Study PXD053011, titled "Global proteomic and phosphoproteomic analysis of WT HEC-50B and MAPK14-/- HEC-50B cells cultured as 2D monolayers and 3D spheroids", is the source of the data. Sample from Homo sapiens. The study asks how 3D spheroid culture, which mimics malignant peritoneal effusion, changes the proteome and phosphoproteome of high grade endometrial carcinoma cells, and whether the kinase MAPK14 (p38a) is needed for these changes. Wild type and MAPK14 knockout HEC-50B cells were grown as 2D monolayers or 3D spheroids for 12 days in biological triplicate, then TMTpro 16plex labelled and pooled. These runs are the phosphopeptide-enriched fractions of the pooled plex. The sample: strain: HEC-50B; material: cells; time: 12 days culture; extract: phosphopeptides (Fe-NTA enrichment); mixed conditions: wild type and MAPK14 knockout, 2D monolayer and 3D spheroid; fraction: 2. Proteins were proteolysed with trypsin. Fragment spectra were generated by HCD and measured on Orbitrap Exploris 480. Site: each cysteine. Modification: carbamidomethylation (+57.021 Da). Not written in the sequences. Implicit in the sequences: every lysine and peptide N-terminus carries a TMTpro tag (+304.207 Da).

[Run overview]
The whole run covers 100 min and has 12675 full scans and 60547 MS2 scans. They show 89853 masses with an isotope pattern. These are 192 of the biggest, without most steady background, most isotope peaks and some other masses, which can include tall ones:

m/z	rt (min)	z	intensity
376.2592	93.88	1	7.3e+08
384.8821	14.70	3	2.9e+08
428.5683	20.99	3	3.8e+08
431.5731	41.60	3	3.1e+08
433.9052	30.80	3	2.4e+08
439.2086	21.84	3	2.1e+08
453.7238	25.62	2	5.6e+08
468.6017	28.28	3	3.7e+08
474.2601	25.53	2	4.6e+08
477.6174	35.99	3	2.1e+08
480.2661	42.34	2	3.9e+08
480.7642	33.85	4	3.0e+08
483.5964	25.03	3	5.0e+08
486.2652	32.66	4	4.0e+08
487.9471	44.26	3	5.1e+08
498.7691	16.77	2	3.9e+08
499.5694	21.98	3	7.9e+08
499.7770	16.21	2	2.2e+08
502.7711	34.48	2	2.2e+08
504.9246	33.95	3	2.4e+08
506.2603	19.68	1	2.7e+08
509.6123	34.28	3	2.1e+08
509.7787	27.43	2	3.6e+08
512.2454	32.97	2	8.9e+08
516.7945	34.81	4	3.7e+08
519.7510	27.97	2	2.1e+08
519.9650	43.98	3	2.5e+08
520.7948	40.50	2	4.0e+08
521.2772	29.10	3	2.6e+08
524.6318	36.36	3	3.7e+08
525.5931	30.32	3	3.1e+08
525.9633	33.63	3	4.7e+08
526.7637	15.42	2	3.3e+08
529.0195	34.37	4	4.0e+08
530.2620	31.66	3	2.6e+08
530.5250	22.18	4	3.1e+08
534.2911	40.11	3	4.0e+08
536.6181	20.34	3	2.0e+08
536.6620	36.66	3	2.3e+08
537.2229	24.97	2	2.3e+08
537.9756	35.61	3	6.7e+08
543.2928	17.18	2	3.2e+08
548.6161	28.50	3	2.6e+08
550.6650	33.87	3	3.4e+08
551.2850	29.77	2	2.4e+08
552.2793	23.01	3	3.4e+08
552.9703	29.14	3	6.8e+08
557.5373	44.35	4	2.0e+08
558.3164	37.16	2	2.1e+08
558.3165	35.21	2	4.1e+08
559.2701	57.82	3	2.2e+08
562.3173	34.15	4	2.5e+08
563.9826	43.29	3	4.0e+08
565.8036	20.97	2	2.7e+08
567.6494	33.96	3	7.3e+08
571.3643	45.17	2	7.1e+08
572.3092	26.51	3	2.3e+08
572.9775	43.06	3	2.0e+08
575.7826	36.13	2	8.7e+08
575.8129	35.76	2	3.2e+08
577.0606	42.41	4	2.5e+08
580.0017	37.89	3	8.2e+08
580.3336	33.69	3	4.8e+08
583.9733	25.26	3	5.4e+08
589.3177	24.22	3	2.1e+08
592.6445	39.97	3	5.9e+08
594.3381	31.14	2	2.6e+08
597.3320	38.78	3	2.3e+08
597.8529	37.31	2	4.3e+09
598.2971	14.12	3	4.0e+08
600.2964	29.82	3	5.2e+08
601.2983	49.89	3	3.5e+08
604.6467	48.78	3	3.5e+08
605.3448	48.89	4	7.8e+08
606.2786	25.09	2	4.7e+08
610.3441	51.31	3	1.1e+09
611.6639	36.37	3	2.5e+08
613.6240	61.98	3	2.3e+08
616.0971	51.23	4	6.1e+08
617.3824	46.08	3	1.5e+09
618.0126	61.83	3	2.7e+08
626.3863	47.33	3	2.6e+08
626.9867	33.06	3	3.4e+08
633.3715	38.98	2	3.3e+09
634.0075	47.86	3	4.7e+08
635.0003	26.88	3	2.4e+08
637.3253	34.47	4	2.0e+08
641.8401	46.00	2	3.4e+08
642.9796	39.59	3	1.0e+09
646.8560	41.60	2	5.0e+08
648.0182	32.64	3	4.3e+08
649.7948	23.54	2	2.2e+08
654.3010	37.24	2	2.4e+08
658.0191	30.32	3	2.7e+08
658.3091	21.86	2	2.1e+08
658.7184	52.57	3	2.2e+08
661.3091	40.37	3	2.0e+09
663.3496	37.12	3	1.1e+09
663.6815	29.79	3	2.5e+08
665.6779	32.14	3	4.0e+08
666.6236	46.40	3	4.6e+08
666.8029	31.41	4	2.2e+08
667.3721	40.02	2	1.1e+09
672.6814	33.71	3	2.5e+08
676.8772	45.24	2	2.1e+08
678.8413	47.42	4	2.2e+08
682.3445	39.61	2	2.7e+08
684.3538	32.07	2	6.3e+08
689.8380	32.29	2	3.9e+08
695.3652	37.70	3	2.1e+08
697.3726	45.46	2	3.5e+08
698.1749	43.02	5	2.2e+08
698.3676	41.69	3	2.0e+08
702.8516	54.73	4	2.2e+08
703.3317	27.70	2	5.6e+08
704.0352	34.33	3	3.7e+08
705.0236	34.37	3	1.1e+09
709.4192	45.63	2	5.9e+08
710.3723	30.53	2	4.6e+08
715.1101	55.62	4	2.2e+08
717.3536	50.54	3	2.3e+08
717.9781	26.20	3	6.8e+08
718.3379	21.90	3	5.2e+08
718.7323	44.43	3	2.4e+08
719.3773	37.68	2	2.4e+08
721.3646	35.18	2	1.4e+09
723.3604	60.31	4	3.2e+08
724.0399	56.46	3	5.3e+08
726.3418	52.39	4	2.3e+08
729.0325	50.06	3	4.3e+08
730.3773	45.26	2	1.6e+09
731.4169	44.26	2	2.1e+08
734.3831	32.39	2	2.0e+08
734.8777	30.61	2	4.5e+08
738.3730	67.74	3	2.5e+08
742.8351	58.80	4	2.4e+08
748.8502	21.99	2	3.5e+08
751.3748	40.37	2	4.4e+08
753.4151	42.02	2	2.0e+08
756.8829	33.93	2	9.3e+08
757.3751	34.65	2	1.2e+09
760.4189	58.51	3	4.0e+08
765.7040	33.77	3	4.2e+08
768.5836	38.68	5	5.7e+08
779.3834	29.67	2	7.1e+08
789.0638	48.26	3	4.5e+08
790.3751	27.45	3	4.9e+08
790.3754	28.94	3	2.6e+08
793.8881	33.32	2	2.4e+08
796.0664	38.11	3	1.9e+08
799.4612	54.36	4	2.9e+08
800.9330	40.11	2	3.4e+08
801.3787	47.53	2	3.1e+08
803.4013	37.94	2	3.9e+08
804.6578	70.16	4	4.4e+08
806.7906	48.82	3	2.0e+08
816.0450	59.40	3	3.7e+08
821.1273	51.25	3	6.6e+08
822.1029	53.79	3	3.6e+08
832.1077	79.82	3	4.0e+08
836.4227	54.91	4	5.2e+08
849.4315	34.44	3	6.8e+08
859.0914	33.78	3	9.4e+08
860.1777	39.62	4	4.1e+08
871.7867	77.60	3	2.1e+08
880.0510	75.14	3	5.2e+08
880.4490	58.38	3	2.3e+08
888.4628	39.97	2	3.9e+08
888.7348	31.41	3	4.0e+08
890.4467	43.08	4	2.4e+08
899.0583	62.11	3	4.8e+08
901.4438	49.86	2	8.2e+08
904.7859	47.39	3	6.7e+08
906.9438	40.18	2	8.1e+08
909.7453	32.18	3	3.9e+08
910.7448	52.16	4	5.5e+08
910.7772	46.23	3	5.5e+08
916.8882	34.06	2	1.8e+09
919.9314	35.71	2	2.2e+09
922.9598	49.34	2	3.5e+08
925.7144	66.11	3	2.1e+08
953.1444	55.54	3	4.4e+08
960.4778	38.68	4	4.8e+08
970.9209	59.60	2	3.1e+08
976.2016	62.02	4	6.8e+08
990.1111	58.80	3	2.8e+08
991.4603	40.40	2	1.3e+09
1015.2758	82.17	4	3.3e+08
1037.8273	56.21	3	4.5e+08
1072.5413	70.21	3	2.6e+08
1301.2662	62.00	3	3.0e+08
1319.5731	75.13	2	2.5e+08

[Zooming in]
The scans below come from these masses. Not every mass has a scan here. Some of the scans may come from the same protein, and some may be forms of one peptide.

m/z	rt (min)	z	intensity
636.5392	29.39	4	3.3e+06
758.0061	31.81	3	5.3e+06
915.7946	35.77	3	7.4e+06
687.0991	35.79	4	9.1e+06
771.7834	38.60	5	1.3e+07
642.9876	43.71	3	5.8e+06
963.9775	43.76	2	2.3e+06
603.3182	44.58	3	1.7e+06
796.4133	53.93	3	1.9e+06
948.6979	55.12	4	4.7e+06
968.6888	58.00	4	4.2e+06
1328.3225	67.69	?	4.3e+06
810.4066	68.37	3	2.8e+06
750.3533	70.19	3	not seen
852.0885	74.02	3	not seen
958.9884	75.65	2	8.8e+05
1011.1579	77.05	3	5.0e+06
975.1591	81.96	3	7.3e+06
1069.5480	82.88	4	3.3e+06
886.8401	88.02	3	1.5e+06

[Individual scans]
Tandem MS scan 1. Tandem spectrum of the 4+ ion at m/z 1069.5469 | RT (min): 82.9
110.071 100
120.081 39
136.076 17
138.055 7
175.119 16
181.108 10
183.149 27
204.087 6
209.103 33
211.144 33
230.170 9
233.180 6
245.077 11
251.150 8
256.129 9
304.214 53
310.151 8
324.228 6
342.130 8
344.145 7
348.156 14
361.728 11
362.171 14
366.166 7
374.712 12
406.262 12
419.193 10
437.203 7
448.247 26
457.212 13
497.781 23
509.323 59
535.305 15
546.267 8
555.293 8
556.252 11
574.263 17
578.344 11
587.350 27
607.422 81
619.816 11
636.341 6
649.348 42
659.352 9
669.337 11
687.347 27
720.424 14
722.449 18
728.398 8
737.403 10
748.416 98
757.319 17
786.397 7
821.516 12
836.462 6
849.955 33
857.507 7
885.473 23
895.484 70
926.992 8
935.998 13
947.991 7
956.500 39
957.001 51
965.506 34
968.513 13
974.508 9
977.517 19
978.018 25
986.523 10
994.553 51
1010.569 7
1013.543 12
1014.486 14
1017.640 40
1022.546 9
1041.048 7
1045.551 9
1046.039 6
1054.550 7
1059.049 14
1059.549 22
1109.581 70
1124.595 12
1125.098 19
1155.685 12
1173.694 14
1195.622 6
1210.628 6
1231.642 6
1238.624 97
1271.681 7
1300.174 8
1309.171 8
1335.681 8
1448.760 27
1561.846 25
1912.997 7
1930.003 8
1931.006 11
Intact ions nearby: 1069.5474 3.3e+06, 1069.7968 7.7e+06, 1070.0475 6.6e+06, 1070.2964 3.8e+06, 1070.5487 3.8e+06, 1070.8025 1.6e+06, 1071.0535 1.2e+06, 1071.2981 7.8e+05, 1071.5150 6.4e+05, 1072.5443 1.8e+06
Peptide matches: {"TENVFVDEPLIHATTYIPLMDNADSS(+79.97)PVVDKR": "80%", "TENVFVDEPLIHATTYIPLMDNADS(+79.97)SPVVDKR": "20%"}
Positional isomers that this scan does not fully resolve.
Peak identities, assuming the first: 110.07 immonium H; 120.08 immonium F; 136.08 immonium Y; 175.12 y1; 181.11 HA-CO internal; 183.15 PL-CO internal; 209.10 HA internal; 211.14 PL internal; 245.08 DE internal; 251.15 IH internal; 304.21 y2^2; 310.15 HAT internal; 324.23 PLI internal; 342.13 DEP internal; 344.15 VDE internal; 348.16 TTY-H2O internal; 361.73 y3^2; 362.17 FVD internal; 366.17 TTY internal; 406.26 b1; 437.20 ATTY internal; 457.21 PLMD internal; 509.32 y6^2; 535.31 b2; 587.35 y8-H3PO4^2; 607.42 y2; 636.34 y8^2; 649.35 b3; 720.42 a4; 722.45 y3; 737.40 y11-H3PO4^2; 748.42 b4; 786.40 y11^2; 821.52 y4; 849.96 b12^2; 885.47 b13^2; 895.48 b5; 926.99 b14-H2O^2; 936.00 b14^2; 965.51 y15-H3PO4^2; 986.52 b15^2; 994.55 b6; 1014.49 y15^2; 1017.64 y6; 1059.05 b16-H2O^2; 1059.55 b16-NH3^2; 1109.58 b7; 1124.60 b17^2; 1125.10 b17^2 isotope; 1173.69 y8-H3PO4; 1210.63 a8; 1238.62 b8; 1335.68 b9; 1448.76 b10; 1561.85 b11; 1930.00 y15-H3PO4; 1931.01 y15-H3PO4 isotope

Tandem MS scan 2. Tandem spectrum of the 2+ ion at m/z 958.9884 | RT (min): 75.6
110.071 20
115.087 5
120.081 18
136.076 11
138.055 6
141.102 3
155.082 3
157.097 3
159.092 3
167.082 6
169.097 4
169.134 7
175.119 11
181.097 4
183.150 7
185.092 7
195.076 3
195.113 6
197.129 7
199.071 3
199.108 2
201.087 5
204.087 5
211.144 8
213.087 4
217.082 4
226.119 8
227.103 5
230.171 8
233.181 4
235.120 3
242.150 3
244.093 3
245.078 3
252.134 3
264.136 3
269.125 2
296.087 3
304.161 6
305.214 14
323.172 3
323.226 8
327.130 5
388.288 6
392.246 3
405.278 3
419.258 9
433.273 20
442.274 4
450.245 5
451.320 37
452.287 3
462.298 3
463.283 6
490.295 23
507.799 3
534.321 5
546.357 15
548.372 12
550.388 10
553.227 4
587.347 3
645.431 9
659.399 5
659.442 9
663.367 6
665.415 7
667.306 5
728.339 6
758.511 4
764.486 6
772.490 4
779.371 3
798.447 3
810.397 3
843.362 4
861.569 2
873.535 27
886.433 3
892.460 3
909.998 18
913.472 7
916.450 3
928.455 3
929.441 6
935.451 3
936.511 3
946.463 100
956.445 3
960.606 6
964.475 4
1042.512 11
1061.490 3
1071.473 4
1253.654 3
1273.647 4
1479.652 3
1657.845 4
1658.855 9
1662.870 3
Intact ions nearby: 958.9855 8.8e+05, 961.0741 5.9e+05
Peptide matches: {"QIIVDPLS(+79.97)FSEER": "95%"}
Peak identities: 120.08 immonium F; 175.12 y1; 304.16 y2; 305.21 tag ion; 405.28 a1; 433.27 b1; 546.36 b2; 659.44 b3; 667.31 y5; 758.51 b4; 873.54 b5; 910.00 precursor-H3PO4^2; 946.46 y8-H3PO4; 1061.49 y9-H3PO4; 1273.65 y11-H3PO4

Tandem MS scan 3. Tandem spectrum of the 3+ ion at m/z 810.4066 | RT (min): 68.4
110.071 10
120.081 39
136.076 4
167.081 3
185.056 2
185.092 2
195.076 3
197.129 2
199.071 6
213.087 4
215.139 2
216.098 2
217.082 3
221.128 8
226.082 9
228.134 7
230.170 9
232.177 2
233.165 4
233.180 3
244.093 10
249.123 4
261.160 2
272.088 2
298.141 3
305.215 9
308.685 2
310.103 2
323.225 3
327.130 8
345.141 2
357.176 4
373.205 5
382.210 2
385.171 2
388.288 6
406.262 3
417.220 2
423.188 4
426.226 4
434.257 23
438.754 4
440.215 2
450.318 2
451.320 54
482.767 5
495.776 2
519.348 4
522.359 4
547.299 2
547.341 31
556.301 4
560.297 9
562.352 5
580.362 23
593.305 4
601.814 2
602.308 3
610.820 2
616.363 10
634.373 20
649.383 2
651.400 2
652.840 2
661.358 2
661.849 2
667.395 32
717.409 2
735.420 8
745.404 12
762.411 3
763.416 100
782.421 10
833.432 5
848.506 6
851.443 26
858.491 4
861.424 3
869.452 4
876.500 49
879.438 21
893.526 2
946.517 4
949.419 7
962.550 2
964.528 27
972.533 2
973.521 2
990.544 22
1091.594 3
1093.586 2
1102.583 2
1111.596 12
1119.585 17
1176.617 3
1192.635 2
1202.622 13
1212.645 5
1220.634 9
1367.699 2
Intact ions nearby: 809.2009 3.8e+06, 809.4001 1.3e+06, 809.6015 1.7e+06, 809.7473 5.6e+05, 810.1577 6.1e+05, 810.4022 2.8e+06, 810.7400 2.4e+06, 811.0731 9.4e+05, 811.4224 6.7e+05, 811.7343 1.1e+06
Peptide matches: {"EISELNETFLS(+79.97)DSEK": "99%"}
Peak identities: 120.08 immonium F; 199.07 SE-H2O internal; 216.10 NE-CO internal; 217.08 SE internal; 221.13 TF-CO internal; 226.08 NE-H2O internal; 228.13 LN internal; 233.17 FL-CO internal; 244.09 NE internal; 249.12 TF internal; 261.16 FL internal; 305.22 tag ion; 327.13 NET-H2O internal; 345.14 NET internal; 357.18 ELN internal; 406.26 a1; 426.23 y5-H3PO4^2; 434.26 b1; 451.32 y1; 482.77 y6-H3PO4^2; 519.35 a2; 547.34 b2; 556.30 y7-H3PO4^2; 562.35 y2-H2O; 580.36 y2; 616.36 b3-H2O; 634.37 b3; 649.38 y3-H2O; 667.40 y3; 735.42 a4; 745.40 b4-H2O; 763.42 b4; 782.42 y4; 848.51 a5; 851.44 y5-H3PO4; 858.49 b5-H2O; 876.50 b5; 949.42 y5; 962.55 a6; 964.53 y6-H3PO4; 972.53 b6-H2O; 973.52 b6-NH3; 990.54 b6; 1091.59 a7; 1111.60 y7-H3PO4; 1119.59 b7; 1192.64 a8; 1202.62 b8-H2O; 1212.65 y8-H3PO4; 1220.63 b8; 1367.70 b9

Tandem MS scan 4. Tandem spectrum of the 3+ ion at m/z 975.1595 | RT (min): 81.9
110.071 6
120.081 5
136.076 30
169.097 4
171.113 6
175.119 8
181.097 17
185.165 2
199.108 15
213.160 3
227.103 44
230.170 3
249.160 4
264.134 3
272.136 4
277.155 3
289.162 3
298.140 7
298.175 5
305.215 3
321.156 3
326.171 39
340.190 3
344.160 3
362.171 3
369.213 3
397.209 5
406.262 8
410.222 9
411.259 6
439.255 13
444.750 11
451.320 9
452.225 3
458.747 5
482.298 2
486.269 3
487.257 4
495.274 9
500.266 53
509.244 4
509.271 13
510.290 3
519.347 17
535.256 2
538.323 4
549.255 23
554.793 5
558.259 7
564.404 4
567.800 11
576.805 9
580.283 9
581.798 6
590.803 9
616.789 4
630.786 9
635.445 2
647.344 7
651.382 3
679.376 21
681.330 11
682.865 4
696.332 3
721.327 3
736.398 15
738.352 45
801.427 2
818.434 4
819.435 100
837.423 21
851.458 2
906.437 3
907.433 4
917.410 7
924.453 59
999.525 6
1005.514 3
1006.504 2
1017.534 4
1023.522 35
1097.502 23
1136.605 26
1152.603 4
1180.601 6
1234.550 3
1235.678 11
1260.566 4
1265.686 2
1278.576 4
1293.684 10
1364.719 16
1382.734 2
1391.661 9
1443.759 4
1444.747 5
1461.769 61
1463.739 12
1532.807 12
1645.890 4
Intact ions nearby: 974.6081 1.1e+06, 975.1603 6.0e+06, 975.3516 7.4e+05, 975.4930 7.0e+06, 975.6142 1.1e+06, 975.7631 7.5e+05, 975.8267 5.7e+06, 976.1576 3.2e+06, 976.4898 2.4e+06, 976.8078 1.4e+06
Peptide matches: {"TLCGT(+79.97)PTYLAPEVLVSVGTAGYNR": "99%"}
Peak identities: 136.08 immonium Y; 169.10 AP internal; 171.11 PT-CO internal; 175.12 y1; 181.10 PT-H2O internal; 185.17 VL-CO internal; 199.11 PT internal; 213.16 VL internal; 227.10 PE internal; 249.16 YL-CO internal; 272.14 y2-NH3; 277.16 YL internal; 289.16 y2; 298.14 APE internal; 305.22 tag ion; 326.17 PEV internal; 344.16 PTY-H2O internal; 362.17 PTY internal; 397.21 APEV internal; 406.26 b1; 439.26 PEVL internal; 452.23 y3; 509.24 y4; 519.35 b2; 538.32 PEVLV internal; 580.28 y5; 651.38 a3; 679.38 b3; 681.33 y6; 682.87 y13^2; 721.33 y7-NH3; 736.40 b4; 738.35 y7; 819.44 b5-H3PO4; 837.42 y8; 906.44 y9-H2O; 907.43 y9-NH3; 917.41 b5; 924.45 y9; 1005.51 y10-H2O; 1006.50 y10-NH3; 1017.53 b7-H3PO4; 1023.52 y10; 1097.50 b7-H2O; 1136.61 y11; 1180.60 b8-H3PO4; 1235.68 y12; 1260.57 b8-H2O; 1278.58 b8; 1293.68 b9-H3PO4; 1364.72 y13; 1391.66 b9; 1443.76 y14-H2O; 1444.75 y14-NH3; 1461.77 y14; 1532.81 y15; 1645.89 y16

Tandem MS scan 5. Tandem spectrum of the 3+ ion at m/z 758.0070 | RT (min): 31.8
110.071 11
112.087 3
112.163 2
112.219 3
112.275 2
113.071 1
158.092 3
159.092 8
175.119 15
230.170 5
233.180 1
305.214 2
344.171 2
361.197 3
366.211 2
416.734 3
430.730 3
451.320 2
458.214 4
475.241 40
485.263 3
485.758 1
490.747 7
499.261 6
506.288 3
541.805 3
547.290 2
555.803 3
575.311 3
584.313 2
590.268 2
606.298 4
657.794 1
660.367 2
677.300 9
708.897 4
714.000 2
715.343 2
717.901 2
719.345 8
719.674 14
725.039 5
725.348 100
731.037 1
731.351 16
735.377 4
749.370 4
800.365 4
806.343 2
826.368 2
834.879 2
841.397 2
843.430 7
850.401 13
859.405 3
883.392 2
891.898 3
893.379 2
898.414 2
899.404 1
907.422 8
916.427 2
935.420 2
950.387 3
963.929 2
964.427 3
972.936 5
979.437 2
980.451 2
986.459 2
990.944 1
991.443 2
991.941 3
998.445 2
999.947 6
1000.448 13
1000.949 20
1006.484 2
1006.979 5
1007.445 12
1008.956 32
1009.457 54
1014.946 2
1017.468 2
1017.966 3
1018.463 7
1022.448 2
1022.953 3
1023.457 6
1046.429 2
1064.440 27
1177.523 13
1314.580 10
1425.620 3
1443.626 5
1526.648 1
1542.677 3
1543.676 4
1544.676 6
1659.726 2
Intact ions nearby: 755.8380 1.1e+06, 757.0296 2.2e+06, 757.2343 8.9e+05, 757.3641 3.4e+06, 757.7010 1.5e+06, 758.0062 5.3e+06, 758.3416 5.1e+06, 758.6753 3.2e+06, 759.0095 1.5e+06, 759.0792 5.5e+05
Peptide matches: {"SNS(+79.97)REHLGGGSESDNWR": "98%"}
Peak identities: 110.07 immonium H; 112.09 immonium R-NH3; 158.09 y1-NH3; 159.09 immonium W; 175.12 y1; 305.21 tag ion; 344.17 y2-NH3; 361.20 y2; 366.21 b4-H3PO4^2; 430.73 b5-H3PO4^2; 458.21 y3-NH3; 475.24 y3; 499.26 b6-H3PO4^2; 506.29 b2; 555.80 b7-H3PO4^2; 575.31 b3-H3PO4; 584.31 b8-H3PO4^2; 590.27 y4; 657.79 y12^2; 677.30 y5; 725.35 precursor-H3PO4^3; 749.37 b12-H3PO4^2; 800.37 y14^2; 806.34 y6; 834.88 y15-H3PO4^2; 850.40 b14-H3PO4^2; 891.90 y16-H3PO4^2; 893.38 y7; 907.42 b15-H3PO4^2; 950.39 y8; 1046.43 y10-H2O; 1064.44 y10; 1177.52 y11; 1314.58 y12; 1425.62 y13-H2O; 1443.63 y13

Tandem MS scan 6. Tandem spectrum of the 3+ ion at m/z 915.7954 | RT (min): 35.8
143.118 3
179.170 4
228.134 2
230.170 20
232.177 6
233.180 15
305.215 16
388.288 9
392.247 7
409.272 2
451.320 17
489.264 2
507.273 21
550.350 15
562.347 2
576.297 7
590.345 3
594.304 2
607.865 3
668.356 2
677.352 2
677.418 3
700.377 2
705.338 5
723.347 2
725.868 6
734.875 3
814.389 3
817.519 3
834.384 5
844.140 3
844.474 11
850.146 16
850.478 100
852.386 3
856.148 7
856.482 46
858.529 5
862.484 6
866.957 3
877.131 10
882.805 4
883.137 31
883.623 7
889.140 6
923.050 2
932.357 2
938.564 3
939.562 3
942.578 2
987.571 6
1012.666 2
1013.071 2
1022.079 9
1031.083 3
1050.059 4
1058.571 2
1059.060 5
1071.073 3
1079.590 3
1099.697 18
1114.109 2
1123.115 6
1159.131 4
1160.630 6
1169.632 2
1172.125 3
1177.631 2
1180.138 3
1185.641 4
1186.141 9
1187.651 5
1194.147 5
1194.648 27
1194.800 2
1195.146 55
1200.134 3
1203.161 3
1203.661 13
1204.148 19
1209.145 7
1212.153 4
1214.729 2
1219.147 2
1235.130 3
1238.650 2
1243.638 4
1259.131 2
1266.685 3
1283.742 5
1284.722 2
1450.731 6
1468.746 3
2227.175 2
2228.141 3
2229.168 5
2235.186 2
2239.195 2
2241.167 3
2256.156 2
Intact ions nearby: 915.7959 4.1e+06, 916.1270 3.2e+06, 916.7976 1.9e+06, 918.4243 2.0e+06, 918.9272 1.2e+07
Peptide matches: {"SDS(+79.97)EEKS(+79.97)DSEKK": "99%"}
Peak identities: 305.22 tag ion; 392.25 b1; 451.32 y1; 489.26 b2-H2O; 507.27 b2; 550.35 y4^2; 576.30 b3-H3PO4; 607.87 y5^2; 705.34 b4-H3PO4; 834.38 b5-H3PO4; 858.53 y7-H3PO4^2; 883.14 precursor-H3PO4^3; 883.62 y2; 923.05 y8-H3PO4^2; 932.36 b5; 987.57 y9-H3PO4^2; 1012.67 y3; 1071.07 y10-H3PO4^2; 1099.70 y4; 1214.73 y5; 1266.69 b6-H3PO4; 1283.74 y6-H3PO4; 2256.16 y11-H3PO4

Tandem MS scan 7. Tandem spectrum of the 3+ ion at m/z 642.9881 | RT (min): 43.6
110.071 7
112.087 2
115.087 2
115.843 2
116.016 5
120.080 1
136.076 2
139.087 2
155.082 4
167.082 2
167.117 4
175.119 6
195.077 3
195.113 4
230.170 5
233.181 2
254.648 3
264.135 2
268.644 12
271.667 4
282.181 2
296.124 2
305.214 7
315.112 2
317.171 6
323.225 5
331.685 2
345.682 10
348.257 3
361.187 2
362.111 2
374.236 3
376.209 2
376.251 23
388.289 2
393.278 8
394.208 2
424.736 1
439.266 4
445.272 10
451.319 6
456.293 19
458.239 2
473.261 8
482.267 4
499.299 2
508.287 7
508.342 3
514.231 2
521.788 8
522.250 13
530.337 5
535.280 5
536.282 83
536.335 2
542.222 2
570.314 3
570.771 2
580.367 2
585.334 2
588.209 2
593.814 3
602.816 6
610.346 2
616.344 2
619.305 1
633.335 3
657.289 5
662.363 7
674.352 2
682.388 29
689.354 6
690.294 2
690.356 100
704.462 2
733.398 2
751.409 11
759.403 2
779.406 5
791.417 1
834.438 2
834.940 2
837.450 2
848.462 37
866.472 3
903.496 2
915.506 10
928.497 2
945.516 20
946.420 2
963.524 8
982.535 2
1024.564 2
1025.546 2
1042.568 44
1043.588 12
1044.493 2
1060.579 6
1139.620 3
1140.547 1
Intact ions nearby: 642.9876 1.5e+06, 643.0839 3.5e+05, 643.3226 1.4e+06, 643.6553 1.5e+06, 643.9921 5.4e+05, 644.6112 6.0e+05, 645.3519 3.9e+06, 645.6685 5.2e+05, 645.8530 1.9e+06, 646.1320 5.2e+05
Peptide matches: {"ACPGPPPPS(+79.97)PEPLAR": "99%"}
Peak identities: 112.09 immonium R-NH3; 155.08 PG internal; 167.12 PP-CO internal; 175.12 y1; 195.11 PP internal; 282.18 PLA internal; 305.21 tag ion; 315.11 CPG internal; 348.26 a1; 362.11 PPS(+79.97) internal; 376.21 y7-H3PO4^2; 376.25 b1; 424.74 y8-H3PO4^2; 439.27 y4-NH3; 456.29 y4; 473.26 y9-H3PO4^2; 508.29 a2; 521.79 y10-H3PO4^2; 522.25 y9^2; 536.28 b2; 570.31 y11-H3PO4^2; 570.77 y10^2; 585.33 y5; 588.21 PPS(+79.97)PE internal; 619.31 y11^2; 633.34 b3; 662.36 a4; 682.39 y6; 690.36 b4; 751.41 y7-H3PO4; 848.46 y8-H3PO4; 945.52 y9-H3PO4; 1042.57 y10-H3PO4; 1139.62 y11-H3PO4; 1140.55 y10

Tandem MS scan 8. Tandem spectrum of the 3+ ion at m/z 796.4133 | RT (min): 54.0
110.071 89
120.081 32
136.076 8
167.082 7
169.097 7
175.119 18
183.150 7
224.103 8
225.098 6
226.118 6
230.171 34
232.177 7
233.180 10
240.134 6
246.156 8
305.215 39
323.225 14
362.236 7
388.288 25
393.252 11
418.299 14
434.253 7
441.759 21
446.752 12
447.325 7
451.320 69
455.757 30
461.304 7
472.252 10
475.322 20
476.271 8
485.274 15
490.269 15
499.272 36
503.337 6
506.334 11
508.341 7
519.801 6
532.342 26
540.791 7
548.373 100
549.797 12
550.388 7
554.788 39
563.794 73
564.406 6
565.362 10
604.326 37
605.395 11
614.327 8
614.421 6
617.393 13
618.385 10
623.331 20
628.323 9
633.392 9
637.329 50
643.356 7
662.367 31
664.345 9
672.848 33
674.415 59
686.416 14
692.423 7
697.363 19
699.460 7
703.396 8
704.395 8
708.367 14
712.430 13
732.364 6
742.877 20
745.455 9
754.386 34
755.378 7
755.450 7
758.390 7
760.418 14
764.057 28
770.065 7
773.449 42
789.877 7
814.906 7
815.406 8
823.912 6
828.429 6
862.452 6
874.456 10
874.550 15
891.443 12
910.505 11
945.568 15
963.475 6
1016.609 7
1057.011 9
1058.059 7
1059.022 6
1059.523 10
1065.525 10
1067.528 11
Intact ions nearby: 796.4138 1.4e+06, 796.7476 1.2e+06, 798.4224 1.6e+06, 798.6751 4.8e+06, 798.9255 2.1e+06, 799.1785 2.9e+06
Peptide matches: {"GIGPGSHSEFAASIGS(+79.97)PK": "80%", "GIGPGSHSEFAAS(+79.97)IGSPK": "20%"}
Positional isomers that this scan does not fully resolve.
Peak identities, assuming the first: 110.07 immonium H; 120.08 immonium F; 225.10 SH internal; 305.22 tag ion; 362.24 b1; 446.75 b7-H2O^2; 447.33 a2; 451.32 y1; 455.76 b7^2; 475.32 b2; 490.27 b8-H2O^2; 499.27 b8^2; 532.34 b3; 548.37 y2; 554.79 b9-H2O^2; 563.79 b9^2; 617.39 y3-H3PO4; 628.32 b10-H2O^2; 637.33 b10^2; 672.85 b11^2; 674.42 y4-H3PO4; 686.42 b5; 697.36 y3-H2O; 708.37 b12^2; 742.88 b13-H2O^2; 745.46 a6; 754.39 y4-H2O; 773.45 b6; 910.51 b7; 945.57 y7-H3PO4; 1016.61 y8-H3PO4

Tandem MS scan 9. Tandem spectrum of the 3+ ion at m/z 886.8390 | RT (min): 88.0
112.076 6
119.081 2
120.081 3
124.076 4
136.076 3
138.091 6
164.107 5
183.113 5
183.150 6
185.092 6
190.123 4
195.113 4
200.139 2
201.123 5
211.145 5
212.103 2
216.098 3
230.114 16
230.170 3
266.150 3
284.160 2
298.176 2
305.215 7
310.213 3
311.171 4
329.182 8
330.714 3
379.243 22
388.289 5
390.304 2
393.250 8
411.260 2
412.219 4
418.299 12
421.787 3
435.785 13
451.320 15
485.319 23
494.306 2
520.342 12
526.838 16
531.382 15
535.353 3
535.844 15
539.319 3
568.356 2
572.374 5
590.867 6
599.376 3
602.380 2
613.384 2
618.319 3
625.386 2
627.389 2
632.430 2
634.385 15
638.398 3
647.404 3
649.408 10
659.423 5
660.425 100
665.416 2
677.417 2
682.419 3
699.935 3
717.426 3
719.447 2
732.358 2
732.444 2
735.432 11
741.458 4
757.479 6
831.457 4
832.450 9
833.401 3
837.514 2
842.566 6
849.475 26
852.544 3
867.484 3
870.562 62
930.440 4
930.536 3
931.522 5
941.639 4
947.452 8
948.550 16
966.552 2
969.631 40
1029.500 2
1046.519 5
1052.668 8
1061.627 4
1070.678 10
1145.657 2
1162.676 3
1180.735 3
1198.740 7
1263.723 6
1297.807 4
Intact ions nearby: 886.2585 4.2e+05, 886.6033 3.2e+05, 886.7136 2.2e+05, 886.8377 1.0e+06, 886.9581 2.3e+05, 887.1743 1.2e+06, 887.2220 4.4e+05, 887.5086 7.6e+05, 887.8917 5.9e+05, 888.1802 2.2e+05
Peptide matches: {"LLEPLVTQVTTLVNTNS(+79.97)K": "99%"}
Peak identities: 183.11 VT-H2O internal; 183.15 PL-CO internal; 201.12 VT internal; 211.15 PL internal; 212.10 TQ-H2O internal; 216.10 NT internal; 230.11 TQ internal; 305.22 tag ion; 310.21 PLV internal; 311.17 VTQ-H2O internal; 329.18 VTQ internal; 390.30 a1; 411.26 PLVT internal; 418.30 b1; 451.32 y1; 520.34 y2-H3PO4; 531.38 b2; 539.32 PLVTQ internal; 618.32 y2; 632.43 a3; 634.39 y3-H3PO4; 660.43 b3; 732.36 y3; 735.43 y4-H3PO4; 757.48 b4; 833.40 y4; 842.57 a5; 849.48 y5-H3PO4; 852.54 b5-H2O; 870.56 b5; 941.64 a6; 947.45 y5; 948.55 y6-H3PO4; 969.63 b6; 1029.50 y6-NH3; 1046.52 y6; 1052.67 b7-H2O; 1061.63 y7-H3PO4; 1070.68 b7; 1162.68 y8-H3PO4; 1180.74 b8-H2O; 1198.74 b8; 1263.72 y9-H3PO4; 1297.81 b9

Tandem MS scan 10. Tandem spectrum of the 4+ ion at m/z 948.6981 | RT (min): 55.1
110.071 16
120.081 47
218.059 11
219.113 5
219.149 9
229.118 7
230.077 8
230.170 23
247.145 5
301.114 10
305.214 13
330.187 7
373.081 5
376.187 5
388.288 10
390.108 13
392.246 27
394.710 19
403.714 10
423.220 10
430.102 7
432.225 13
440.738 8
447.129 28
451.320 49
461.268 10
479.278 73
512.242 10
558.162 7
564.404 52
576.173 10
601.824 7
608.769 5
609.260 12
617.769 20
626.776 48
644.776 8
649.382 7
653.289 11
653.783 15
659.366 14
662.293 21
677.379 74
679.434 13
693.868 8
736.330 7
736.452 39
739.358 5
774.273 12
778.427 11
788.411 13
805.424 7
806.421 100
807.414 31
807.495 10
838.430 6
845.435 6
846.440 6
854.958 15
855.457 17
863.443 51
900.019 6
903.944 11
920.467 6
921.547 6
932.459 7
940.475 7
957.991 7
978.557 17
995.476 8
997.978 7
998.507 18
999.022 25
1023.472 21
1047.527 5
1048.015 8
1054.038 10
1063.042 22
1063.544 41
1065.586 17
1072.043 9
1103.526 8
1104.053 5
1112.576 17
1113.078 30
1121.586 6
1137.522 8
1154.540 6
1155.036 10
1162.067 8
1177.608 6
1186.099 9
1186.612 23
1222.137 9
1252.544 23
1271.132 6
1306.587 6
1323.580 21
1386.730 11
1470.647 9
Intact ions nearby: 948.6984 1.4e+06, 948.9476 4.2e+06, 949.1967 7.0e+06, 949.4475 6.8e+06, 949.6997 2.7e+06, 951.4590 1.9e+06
Peptide matches: {"SSPTEGCNDAFVEVGMPRS(+79.97)PSHSGNAGDLK": "98%"}
Peak identities: 110.07 immonium H; 120.08 immonium F; 218.06 GC internal; 219.11 AF internal; 219.15 FV-CO internal; 229.12 VE internal; 230.08 ND internal; 247.15 FV internal; 301.11 NDA internal; 305.21 tag ion; 376.19 FVE internal; 390.11 CND internal; 392.25 b1; 447.13 GCND internal; 451.32 y1; 461.27 y6^2; 479.28 b2; 564.40 y2; 601.82 y9^2; 649.38 a4; 659.37 b4-H2O; 677.38 b4; 679.43 y3; 693.87 y11^2; 736.45 y4; 778.43 a5; 788.41 b5-H2O; 806.42 b5; 807.50 y5; 845.44 b6-H2O; 854.96 y14-H3PO4^2; 855.46 y14-H3PO4^2 isotope; 863.44 b6; 903.94 y14^2; 920.47 y15-H3PO4^2; 978.56 y7; 995.48 a7; 997.98 y16^2; 1023.47 b7; 1063.04 y18-H3PO4^2; 1063.54 y18-H3PO4^2 isotope; 1065.59 y8; 1103.53 y18-NH3^2; 1112.58 y19-H3PO4^2; 1113.08 y19-H3PO4^2 isotope; 1137.52 b8; 1154.54 b19-H3PO4^2; 1155.04 b19-H3PO4^2 isotope; 1252.54 b9; 1323.58 b10; 1386.73 y11; 1470.65 b11

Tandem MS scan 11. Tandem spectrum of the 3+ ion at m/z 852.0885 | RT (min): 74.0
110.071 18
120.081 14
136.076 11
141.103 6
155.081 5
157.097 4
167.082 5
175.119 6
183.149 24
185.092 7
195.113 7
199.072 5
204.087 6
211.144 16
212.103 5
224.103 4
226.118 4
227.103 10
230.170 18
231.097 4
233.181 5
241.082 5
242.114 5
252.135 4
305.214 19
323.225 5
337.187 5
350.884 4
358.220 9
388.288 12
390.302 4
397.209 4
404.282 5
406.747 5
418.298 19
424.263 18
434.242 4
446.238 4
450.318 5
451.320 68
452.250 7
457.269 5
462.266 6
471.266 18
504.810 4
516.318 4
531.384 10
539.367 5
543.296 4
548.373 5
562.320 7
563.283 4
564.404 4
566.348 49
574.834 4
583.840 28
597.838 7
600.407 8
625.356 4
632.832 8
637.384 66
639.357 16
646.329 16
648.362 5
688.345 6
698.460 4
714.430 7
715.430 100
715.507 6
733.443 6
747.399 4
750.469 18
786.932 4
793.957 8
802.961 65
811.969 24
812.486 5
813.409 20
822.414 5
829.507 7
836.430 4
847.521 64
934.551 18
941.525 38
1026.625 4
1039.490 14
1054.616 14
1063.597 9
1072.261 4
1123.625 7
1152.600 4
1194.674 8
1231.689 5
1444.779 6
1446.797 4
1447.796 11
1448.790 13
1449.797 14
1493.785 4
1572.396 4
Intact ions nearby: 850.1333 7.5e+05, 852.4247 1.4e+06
Peptide matches: {"LLS(+79.97)DPELS(+79.97)ATESPLADK": "65%", "LLS(+79.97)DPELSAT(+79.97)ESPLADK": "35%"}
Positional isomers that this scan does not fully resolve.
Peak identities, assuming the first: 157.10 SP-CO internal; 167.08 SP-H2O internal; 183.15 PL-CO internal; 185.09 SP internal; 211.14 PL internal; 227.10 PE internal; 231.10 TE internal; 305.21 tag ion; 390.30 a1; 397.21 PLAD internal; 418.30 b1; 424.26 y5^2; 451.32 y1; 531.38 b2; 566.35 y2; 600.41 b3-H3PO4; 637.38 y3; 715.43 b4-H3PO4; 733.44 y4-NH3; 750.47 y4; 812.49 b5-H3PO4; 813.41 b4; 829.51 y5-H2O; 847.52 y5; 934.55 y6; 941.53 b6-H3PO4; 1054.62 b7-H3PO4; 1063.60 y7

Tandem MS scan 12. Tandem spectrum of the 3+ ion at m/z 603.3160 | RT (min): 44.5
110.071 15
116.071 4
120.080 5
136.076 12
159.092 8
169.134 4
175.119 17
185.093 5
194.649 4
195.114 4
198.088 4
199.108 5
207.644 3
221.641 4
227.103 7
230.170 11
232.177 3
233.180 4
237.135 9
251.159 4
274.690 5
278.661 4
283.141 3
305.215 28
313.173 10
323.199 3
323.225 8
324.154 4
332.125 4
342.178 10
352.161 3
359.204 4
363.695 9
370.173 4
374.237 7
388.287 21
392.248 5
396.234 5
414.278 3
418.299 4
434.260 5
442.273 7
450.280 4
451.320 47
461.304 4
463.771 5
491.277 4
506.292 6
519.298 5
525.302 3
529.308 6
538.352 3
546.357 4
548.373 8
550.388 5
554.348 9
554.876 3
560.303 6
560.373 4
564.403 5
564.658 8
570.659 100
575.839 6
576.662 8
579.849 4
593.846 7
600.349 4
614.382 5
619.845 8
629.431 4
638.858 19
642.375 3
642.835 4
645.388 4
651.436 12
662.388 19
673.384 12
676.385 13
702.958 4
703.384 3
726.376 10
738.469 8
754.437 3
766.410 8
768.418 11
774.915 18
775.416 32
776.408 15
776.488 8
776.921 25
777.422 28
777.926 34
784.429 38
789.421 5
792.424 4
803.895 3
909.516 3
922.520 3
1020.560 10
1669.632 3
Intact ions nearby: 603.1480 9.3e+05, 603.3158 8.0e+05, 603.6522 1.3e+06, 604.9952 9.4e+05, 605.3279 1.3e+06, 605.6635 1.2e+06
Peptide matches: {"EGS(+79.97)LPRPSAGLPSR": "99%"}
Peak identities: 175.12 y1; 305.22 tag ion; 342.18 y3-NH3; 359.20 y3; 434.26 b1; 463.77 b6-H3PO4^2; 491.28 b2; 519.30 y10^2; 529.31 y5; 560.30 b3-H3PO4; 570.66 precursor-H3PO4^3; 575.84 y11^2; 600.35 y6; 619.85 b10-H3PO4^2; 638.86 y13-H3PO4^2; 673.38 b4-H3PO4; 676.39 b11-H3PO4^2; 766.41 y8-H2O; 768.42 b13-H3PO4^2; 784.43 y8; 922.52 y9-H2O; 1020.56 y10-NH3

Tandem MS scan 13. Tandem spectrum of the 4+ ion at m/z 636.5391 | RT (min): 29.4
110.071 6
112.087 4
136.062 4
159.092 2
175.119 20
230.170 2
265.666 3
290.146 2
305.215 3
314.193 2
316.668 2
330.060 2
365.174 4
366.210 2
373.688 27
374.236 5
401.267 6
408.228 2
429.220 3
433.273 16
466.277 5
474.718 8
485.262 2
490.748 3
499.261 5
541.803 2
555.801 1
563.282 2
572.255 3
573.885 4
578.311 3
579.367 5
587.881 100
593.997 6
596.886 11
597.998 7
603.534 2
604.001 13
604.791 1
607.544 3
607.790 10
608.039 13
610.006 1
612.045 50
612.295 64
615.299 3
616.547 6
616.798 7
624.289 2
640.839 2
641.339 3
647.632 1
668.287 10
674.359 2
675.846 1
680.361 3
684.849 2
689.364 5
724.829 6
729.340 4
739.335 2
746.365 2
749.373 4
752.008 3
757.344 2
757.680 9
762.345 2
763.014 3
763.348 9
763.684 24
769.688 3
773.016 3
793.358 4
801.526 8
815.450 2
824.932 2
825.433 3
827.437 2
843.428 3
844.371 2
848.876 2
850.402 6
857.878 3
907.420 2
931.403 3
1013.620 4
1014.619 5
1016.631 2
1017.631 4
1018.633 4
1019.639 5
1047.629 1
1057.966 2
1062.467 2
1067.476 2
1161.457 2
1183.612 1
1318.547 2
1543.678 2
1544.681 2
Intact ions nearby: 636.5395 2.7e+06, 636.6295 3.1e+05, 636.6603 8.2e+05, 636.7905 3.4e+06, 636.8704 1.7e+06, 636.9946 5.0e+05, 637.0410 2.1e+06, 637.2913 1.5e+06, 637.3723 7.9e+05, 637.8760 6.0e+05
Compared with scan 5, this peptide measures about 271.13 Da heavier. Shared peaks include that scan's y1. Moved by the same mass, divided by the ion's charge: that scan's y3 to 746.37 (y5 here), y12^2 to 793.36 (y14^2 here).
Peptide matches: {"S(+79.97)NSREHLGGGSESDNWRDR": "80%", "SNS(+79.97)REHLGGGSESDNWRDR": "15%"}
Positional isomers that this scan does not fully resolve.
Peak identities, assuming the first: 110.07 immonium H; 112.09 immonium R-NH3; 159.09 immonium W; 175.12 y1; 290.15 y2; 305.22 tag ion; 316.67 y4^2; 365.17 y5-NH3^2; 366.21 b4-H3PO4^2; 373.69 y5^2; 429.22 y3-NH3; 474.72 y7^2; 499.26 b6-H3PO4^2; 555.80 b7-H3PO4^2; 572.26 y15^3; 604.79 b7^2; 612.05 precursor-H3PO4^4; 612.30 precursor-H3PO4^4 isotope; 615.30 y4-NH3; 624.29 y16^3; 641.34 b10-H3PO4^2; 668.29 y12^2; 684.85 b11-H3PO4^2; 724.83 y13^2; 729.34 y5-NH3; 746.37 y5; 749.37 b12-H3PO4^2; 752.01 b17^3; 793.36 y14^2; 844.37 y6-NH3; 848.88 y15-H2O^2; 850.40 b14-H3PO4^2; 857.88 y15^2; 907.42 b15-H3PO4^2; 931.40 y7-NH3; 1318.55 y12-NH3

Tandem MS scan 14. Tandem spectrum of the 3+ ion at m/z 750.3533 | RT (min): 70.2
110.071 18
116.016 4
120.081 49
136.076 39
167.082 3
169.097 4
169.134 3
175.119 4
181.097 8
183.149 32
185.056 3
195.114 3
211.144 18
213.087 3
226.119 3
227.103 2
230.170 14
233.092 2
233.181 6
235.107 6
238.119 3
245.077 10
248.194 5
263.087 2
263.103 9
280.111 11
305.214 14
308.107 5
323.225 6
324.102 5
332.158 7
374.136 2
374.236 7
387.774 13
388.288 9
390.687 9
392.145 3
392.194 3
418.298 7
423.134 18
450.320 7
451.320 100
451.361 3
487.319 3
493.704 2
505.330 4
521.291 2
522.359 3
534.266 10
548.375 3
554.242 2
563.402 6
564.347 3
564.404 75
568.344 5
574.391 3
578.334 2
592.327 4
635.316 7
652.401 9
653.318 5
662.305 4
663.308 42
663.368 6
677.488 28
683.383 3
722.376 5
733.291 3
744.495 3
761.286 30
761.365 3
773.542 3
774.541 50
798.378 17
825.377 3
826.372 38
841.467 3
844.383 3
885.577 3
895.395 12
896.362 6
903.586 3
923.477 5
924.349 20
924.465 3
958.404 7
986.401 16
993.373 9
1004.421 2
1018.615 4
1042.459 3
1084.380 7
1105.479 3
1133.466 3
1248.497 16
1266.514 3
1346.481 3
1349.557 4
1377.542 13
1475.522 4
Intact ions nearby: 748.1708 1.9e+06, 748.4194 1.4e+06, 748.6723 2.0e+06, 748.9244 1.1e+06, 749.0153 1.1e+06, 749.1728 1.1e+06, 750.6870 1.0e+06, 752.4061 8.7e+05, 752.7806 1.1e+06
Peptide matches: {"S(+79.97)CEYCFDEPLLK": "99%"}
Peak identities: 120.08 immonium F; 136.08 immonium Y; 183.15 PL-CO internal; 211.14 PL internal; 227.10 EP internal; 235.11 FD-CO internal; 245.08 DE internal; 263.10 FD internal; 280.11 CF-CO internal; 305.21 tag ion; 308.11 CF internal; 324.10 YC internal; 374.14 FDE-H2O internal; 387.77 y4^2; 392.15 FDE internal; 423.13 CFD internal; 451.32 y1; 534.27 b2-H3PO4; 564.40 y2; 663.31 b3-H3PO4; 677.49 y3; 733.29 a3; 761.29 b3; 774.54 y4; 826.37 b4-H3PO4; 885.58 y5-H2O; 903.59 y5; 924.35 b4; 986.40 b5-H3PO4; 1018.62 y6; 1084.38 b5; 1133.47 b6-H3PO4; 1248.50 b7-H3PO4; 1346.48 b7; 1377.54 b8-H3PO4; 1475.52 b8

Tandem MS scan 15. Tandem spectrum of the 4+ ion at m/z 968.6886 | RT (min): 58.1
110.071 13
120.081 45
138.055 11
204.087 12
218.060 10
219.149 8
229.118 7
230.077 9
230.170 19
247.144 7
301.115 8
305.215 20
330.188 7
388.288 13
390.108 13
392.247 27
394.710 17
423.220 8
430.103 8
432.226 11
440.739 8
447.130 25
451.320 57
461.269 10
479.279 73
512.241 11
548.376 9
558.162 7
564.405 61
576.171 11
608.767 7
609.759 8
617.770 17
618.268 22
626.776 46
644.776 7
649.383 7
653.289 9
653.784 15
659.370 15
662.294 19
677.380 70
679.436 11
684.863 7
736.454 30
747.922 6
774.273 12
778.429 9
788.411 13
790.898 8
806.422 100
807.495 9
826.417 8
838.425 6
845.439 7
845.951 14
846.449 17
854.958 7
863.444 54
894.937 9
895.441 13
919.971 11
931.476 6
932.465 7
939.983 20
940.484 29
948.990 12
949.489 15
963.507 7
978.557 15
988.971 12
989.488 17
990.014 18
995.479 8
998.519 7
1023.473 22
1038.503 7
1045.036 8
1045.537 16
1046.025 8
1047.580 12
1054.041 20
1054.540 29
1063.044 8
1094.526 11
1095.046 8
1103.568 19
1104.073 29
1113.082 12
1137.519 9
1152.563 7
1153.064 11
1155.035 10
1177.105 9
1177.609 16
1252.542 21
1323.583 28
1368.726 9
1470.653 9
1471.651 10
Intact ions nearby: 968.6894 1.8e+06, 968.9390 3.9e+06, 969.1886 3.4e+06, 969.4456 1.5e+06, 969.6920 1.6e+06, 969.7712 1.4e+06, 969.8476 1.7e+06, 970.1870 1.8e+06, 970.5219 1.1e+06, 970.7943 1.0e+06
Relative to scan 10, this peptide measures about 79.96 Da heavier. Shared peaks include scan 10's b11, y1, y2, y3, y4, y5, y6^2 and y7.
Peptide matches: {"SSPTEGCNDAFVEVGMPRS(+79.97)PSHS(+79.97)GNAGDLK": "90%", "SSPTEGCNDAFVEVGMPRS(+79.97)PS(+79.97)HSGNAGDLK": "5%"}
Positional isomers that this scan does not fully resolve.
Peak identities, assuming the first: 110.07 immonium H; 120.08 immonium F; 218.06 GC internal; 219.15 FV-CO internal; 229.12 VE internal; 230.08 ND internal; 247.14 FV internal; 301.12 NDA internal; 305.22 tag ion; 390.11 CND internal; 392.25 b1; 447.13 GCND internal; 451.32 y1; 461.27 y6^2; 479.28 b2; 564.41 y2; 649.38 a4; 659.37 b4-H2O; 677.38 b4; 679.44 y3; 684.86 y11-H3PO4^2; 736.45 y4; 778.43 a5; 788.41 b5-H2O; 806.42 b5; 807.50 y5; 845.44 b6-H2O; 863.44 b6; 894.94 y14-H3PO4^2; 895.44 y14-H3PO4^2 isotope; 978.56 y7; 988.97 y16-H3PO4^2; 995.48 a7; 1023.47 b7; 1038.50 y17-H3PO4^2; 1047.58 y8-H3PO4; 1137.52 b8; 1152.56 y19-H3PO4^2; 1153.06 y19-H3PO4^2 isotope; 1252.54 b9; 1323.58 b10; 1368.73 y11-H3PO4; 1470.65 b11; 1471.65 b11 isotope

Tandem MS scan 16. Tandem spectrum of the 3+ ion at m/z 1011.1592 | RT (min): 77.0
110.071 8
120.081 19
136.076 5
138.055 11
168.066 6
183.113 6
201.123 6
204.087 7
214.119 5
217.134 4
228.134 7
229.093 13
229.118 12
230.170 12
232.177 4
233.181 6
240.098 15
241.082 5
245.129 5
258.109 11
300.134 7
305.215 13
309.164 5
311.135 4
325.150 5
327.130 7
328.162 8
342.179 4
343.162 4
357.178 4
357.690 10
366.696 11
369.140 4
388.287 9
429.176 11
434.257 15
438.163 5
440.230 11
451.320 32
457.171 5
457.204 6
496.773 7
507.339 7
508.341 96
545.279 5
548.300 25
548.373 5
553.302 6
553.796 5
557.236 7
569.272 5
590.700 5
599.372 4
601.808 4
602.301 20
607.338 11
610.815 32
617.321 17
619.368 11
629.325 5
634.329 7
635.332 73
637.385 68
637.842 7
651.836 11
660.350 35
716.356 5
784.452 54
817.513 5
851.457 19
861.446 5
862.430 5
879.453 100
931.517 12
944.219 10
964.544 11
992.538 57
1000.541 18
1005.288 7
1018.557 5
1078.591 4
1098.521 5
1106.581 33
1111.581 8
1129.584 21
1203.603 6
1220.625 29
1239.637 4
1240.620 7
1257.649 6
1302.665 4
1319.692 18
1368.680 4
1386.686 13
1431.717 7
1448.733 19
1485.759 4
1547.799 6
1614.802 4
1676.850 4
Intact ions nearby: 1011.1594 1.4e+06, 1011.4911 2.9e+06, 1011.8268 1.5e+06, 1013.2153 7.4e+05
Peptide matches: {"ENSPFLNNVEVEQES(+79.97)FFEGK": "99%"}
Peak identities: 120.08 immonium F; 201.12 VE-CO internal; 214.12 NV internal; 217.13 PF-CO internal; 228.13 LN internal; 229.09 NN internal; 229.12 VE internal; 240.10 EQ-H2O internal; 245.13 PF internal; 258.11 EQ internal; 305.22 tag ion; 325.15 NVE-H2O internal; 328.16 NNV internal; 342.18 LNN internal; 343.16 NVE internal; 357.18 VEQ internal; 434.26 b1; 451.32 y1; 457.20 NNVE internal; 508.34 y2; 548.30 b2; 607.34 a3; 617.32 b3-H2O; 619.37 y3-H2O; 629.33 y8-H3PO4^2; 635.33 b3; 637.39 y3; 784.45 y4; 851.46 a5; 861.45 b5-H2O; 862.43 b5-NH3; 879.45 b5; 931.52 y5; 964.54 a6; 992.54 b6; 1000.54 y6-H3PO4; 1078.59 a7; 1098.52 y6; 1106.58 b7; 1129.58 y7-H3PO4; 1203.60 b8-NH3; 1220.63 b8; 1257.65 y8-H3PO4; 1302.67 b9-NH3; 1319.69 b9; 1386.69 y9-H3PO4; 1431.72 b10-NH3; 1448.73 b10; 1485.76 y10-H3PO4; 1547.80 b11; 1614.80 y11-H3PO4; 1676.85 b12

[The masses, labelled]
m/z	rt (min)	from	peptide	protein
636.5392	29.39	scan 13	S(+79.97)NSREHLGGGSESDNWRDR (site uncertain)	BICC1
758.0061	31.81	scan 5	SNS(+79.97)REHLGGGSESDNWR	BICC1
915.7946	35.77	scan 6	SDS(+79.97)EEKS(+79.97)DSEKK	SEC62
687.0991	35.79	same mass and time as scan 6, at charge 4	SDS(+79.97)EEKS(+79.97)DSEKK	SEC62
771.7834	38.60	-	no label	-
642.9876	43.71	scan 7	ACPGPPPPS(+79.97)PEPLAR	BCL2L12
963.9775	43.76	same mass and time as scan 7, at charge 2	ACPGPPPPS(+79.97)PEPLAR	BCL2L12
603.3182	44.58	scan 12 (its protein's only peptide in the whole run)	EGS(+79.97)LPRPSAGLPSR	PPP1R13B (rests on one peptide)
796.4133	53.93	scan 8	GIGPGSHSEFAASIGS(+79.97)PK (site uncertain)	BICC1
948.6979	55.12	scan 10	SSPTEGCNDAFVEVGMPRS(+79.97)PSHSGNAGDLK	BICC1
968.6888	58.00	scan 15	SSPTEGCNDAFVEVGMPRS(+79.97)PSHS(+79.97)GNAGDLK (site uncertain)	BICC1
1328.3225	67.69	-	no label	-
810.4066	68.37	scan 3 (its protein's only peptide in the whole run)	EISELNETFLS(+79.97)DSEK	GCC2 (rests on one peptide)
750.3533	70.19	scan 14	S(+79.97)CEYCFDEPLLK	CHEK2
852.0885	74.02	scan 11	LLS(+79.97)DPELS(+79.97)ATESPLADK (site uncertain)	BICC1
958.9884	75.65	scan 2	QIIVDPLS(+79.97)FSEER	CTNNA1
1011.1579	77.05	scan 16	ENSPFLNNVEVEQES(+79.97)FFEGK	SLC12A7
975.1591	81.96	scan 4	TLCGT(+79.97)PTYLAPEVLVSVGTAGYNR	CHEK2
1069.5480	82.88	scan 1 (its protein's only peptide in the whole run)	TENVFVDEPLIHATTYIPLMDNADSS(+79.97)PVVDKR (site uncertain)	KTN1 (rests on one peptide)
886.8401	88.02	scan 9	LLEPLVTQVTTLVNTNS(+79.97)K	CTNNA1

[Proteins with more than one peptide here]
- Scans 2 and 9: 2 peptides of Catenin alpha-1 (CTNNA1, P35221). These scans cover residues 28-45 and 288-300 of its 906 residues.
- Scans 4 and 14: 2 peptides of Serine/threonine-protein kinase Chk2 (CHEK2, O96017). These scans cover residues 120-131 and 383-406 of its 543 residues.
- Scans 5, 8, 10, 11, 13 and 15: 5 peptides of Protein bicaudal C homolog 1 (BICC1, Q9H694). These scans cover residues 615-644, 677-693, 801-819 and 821-838 of its 974 residues.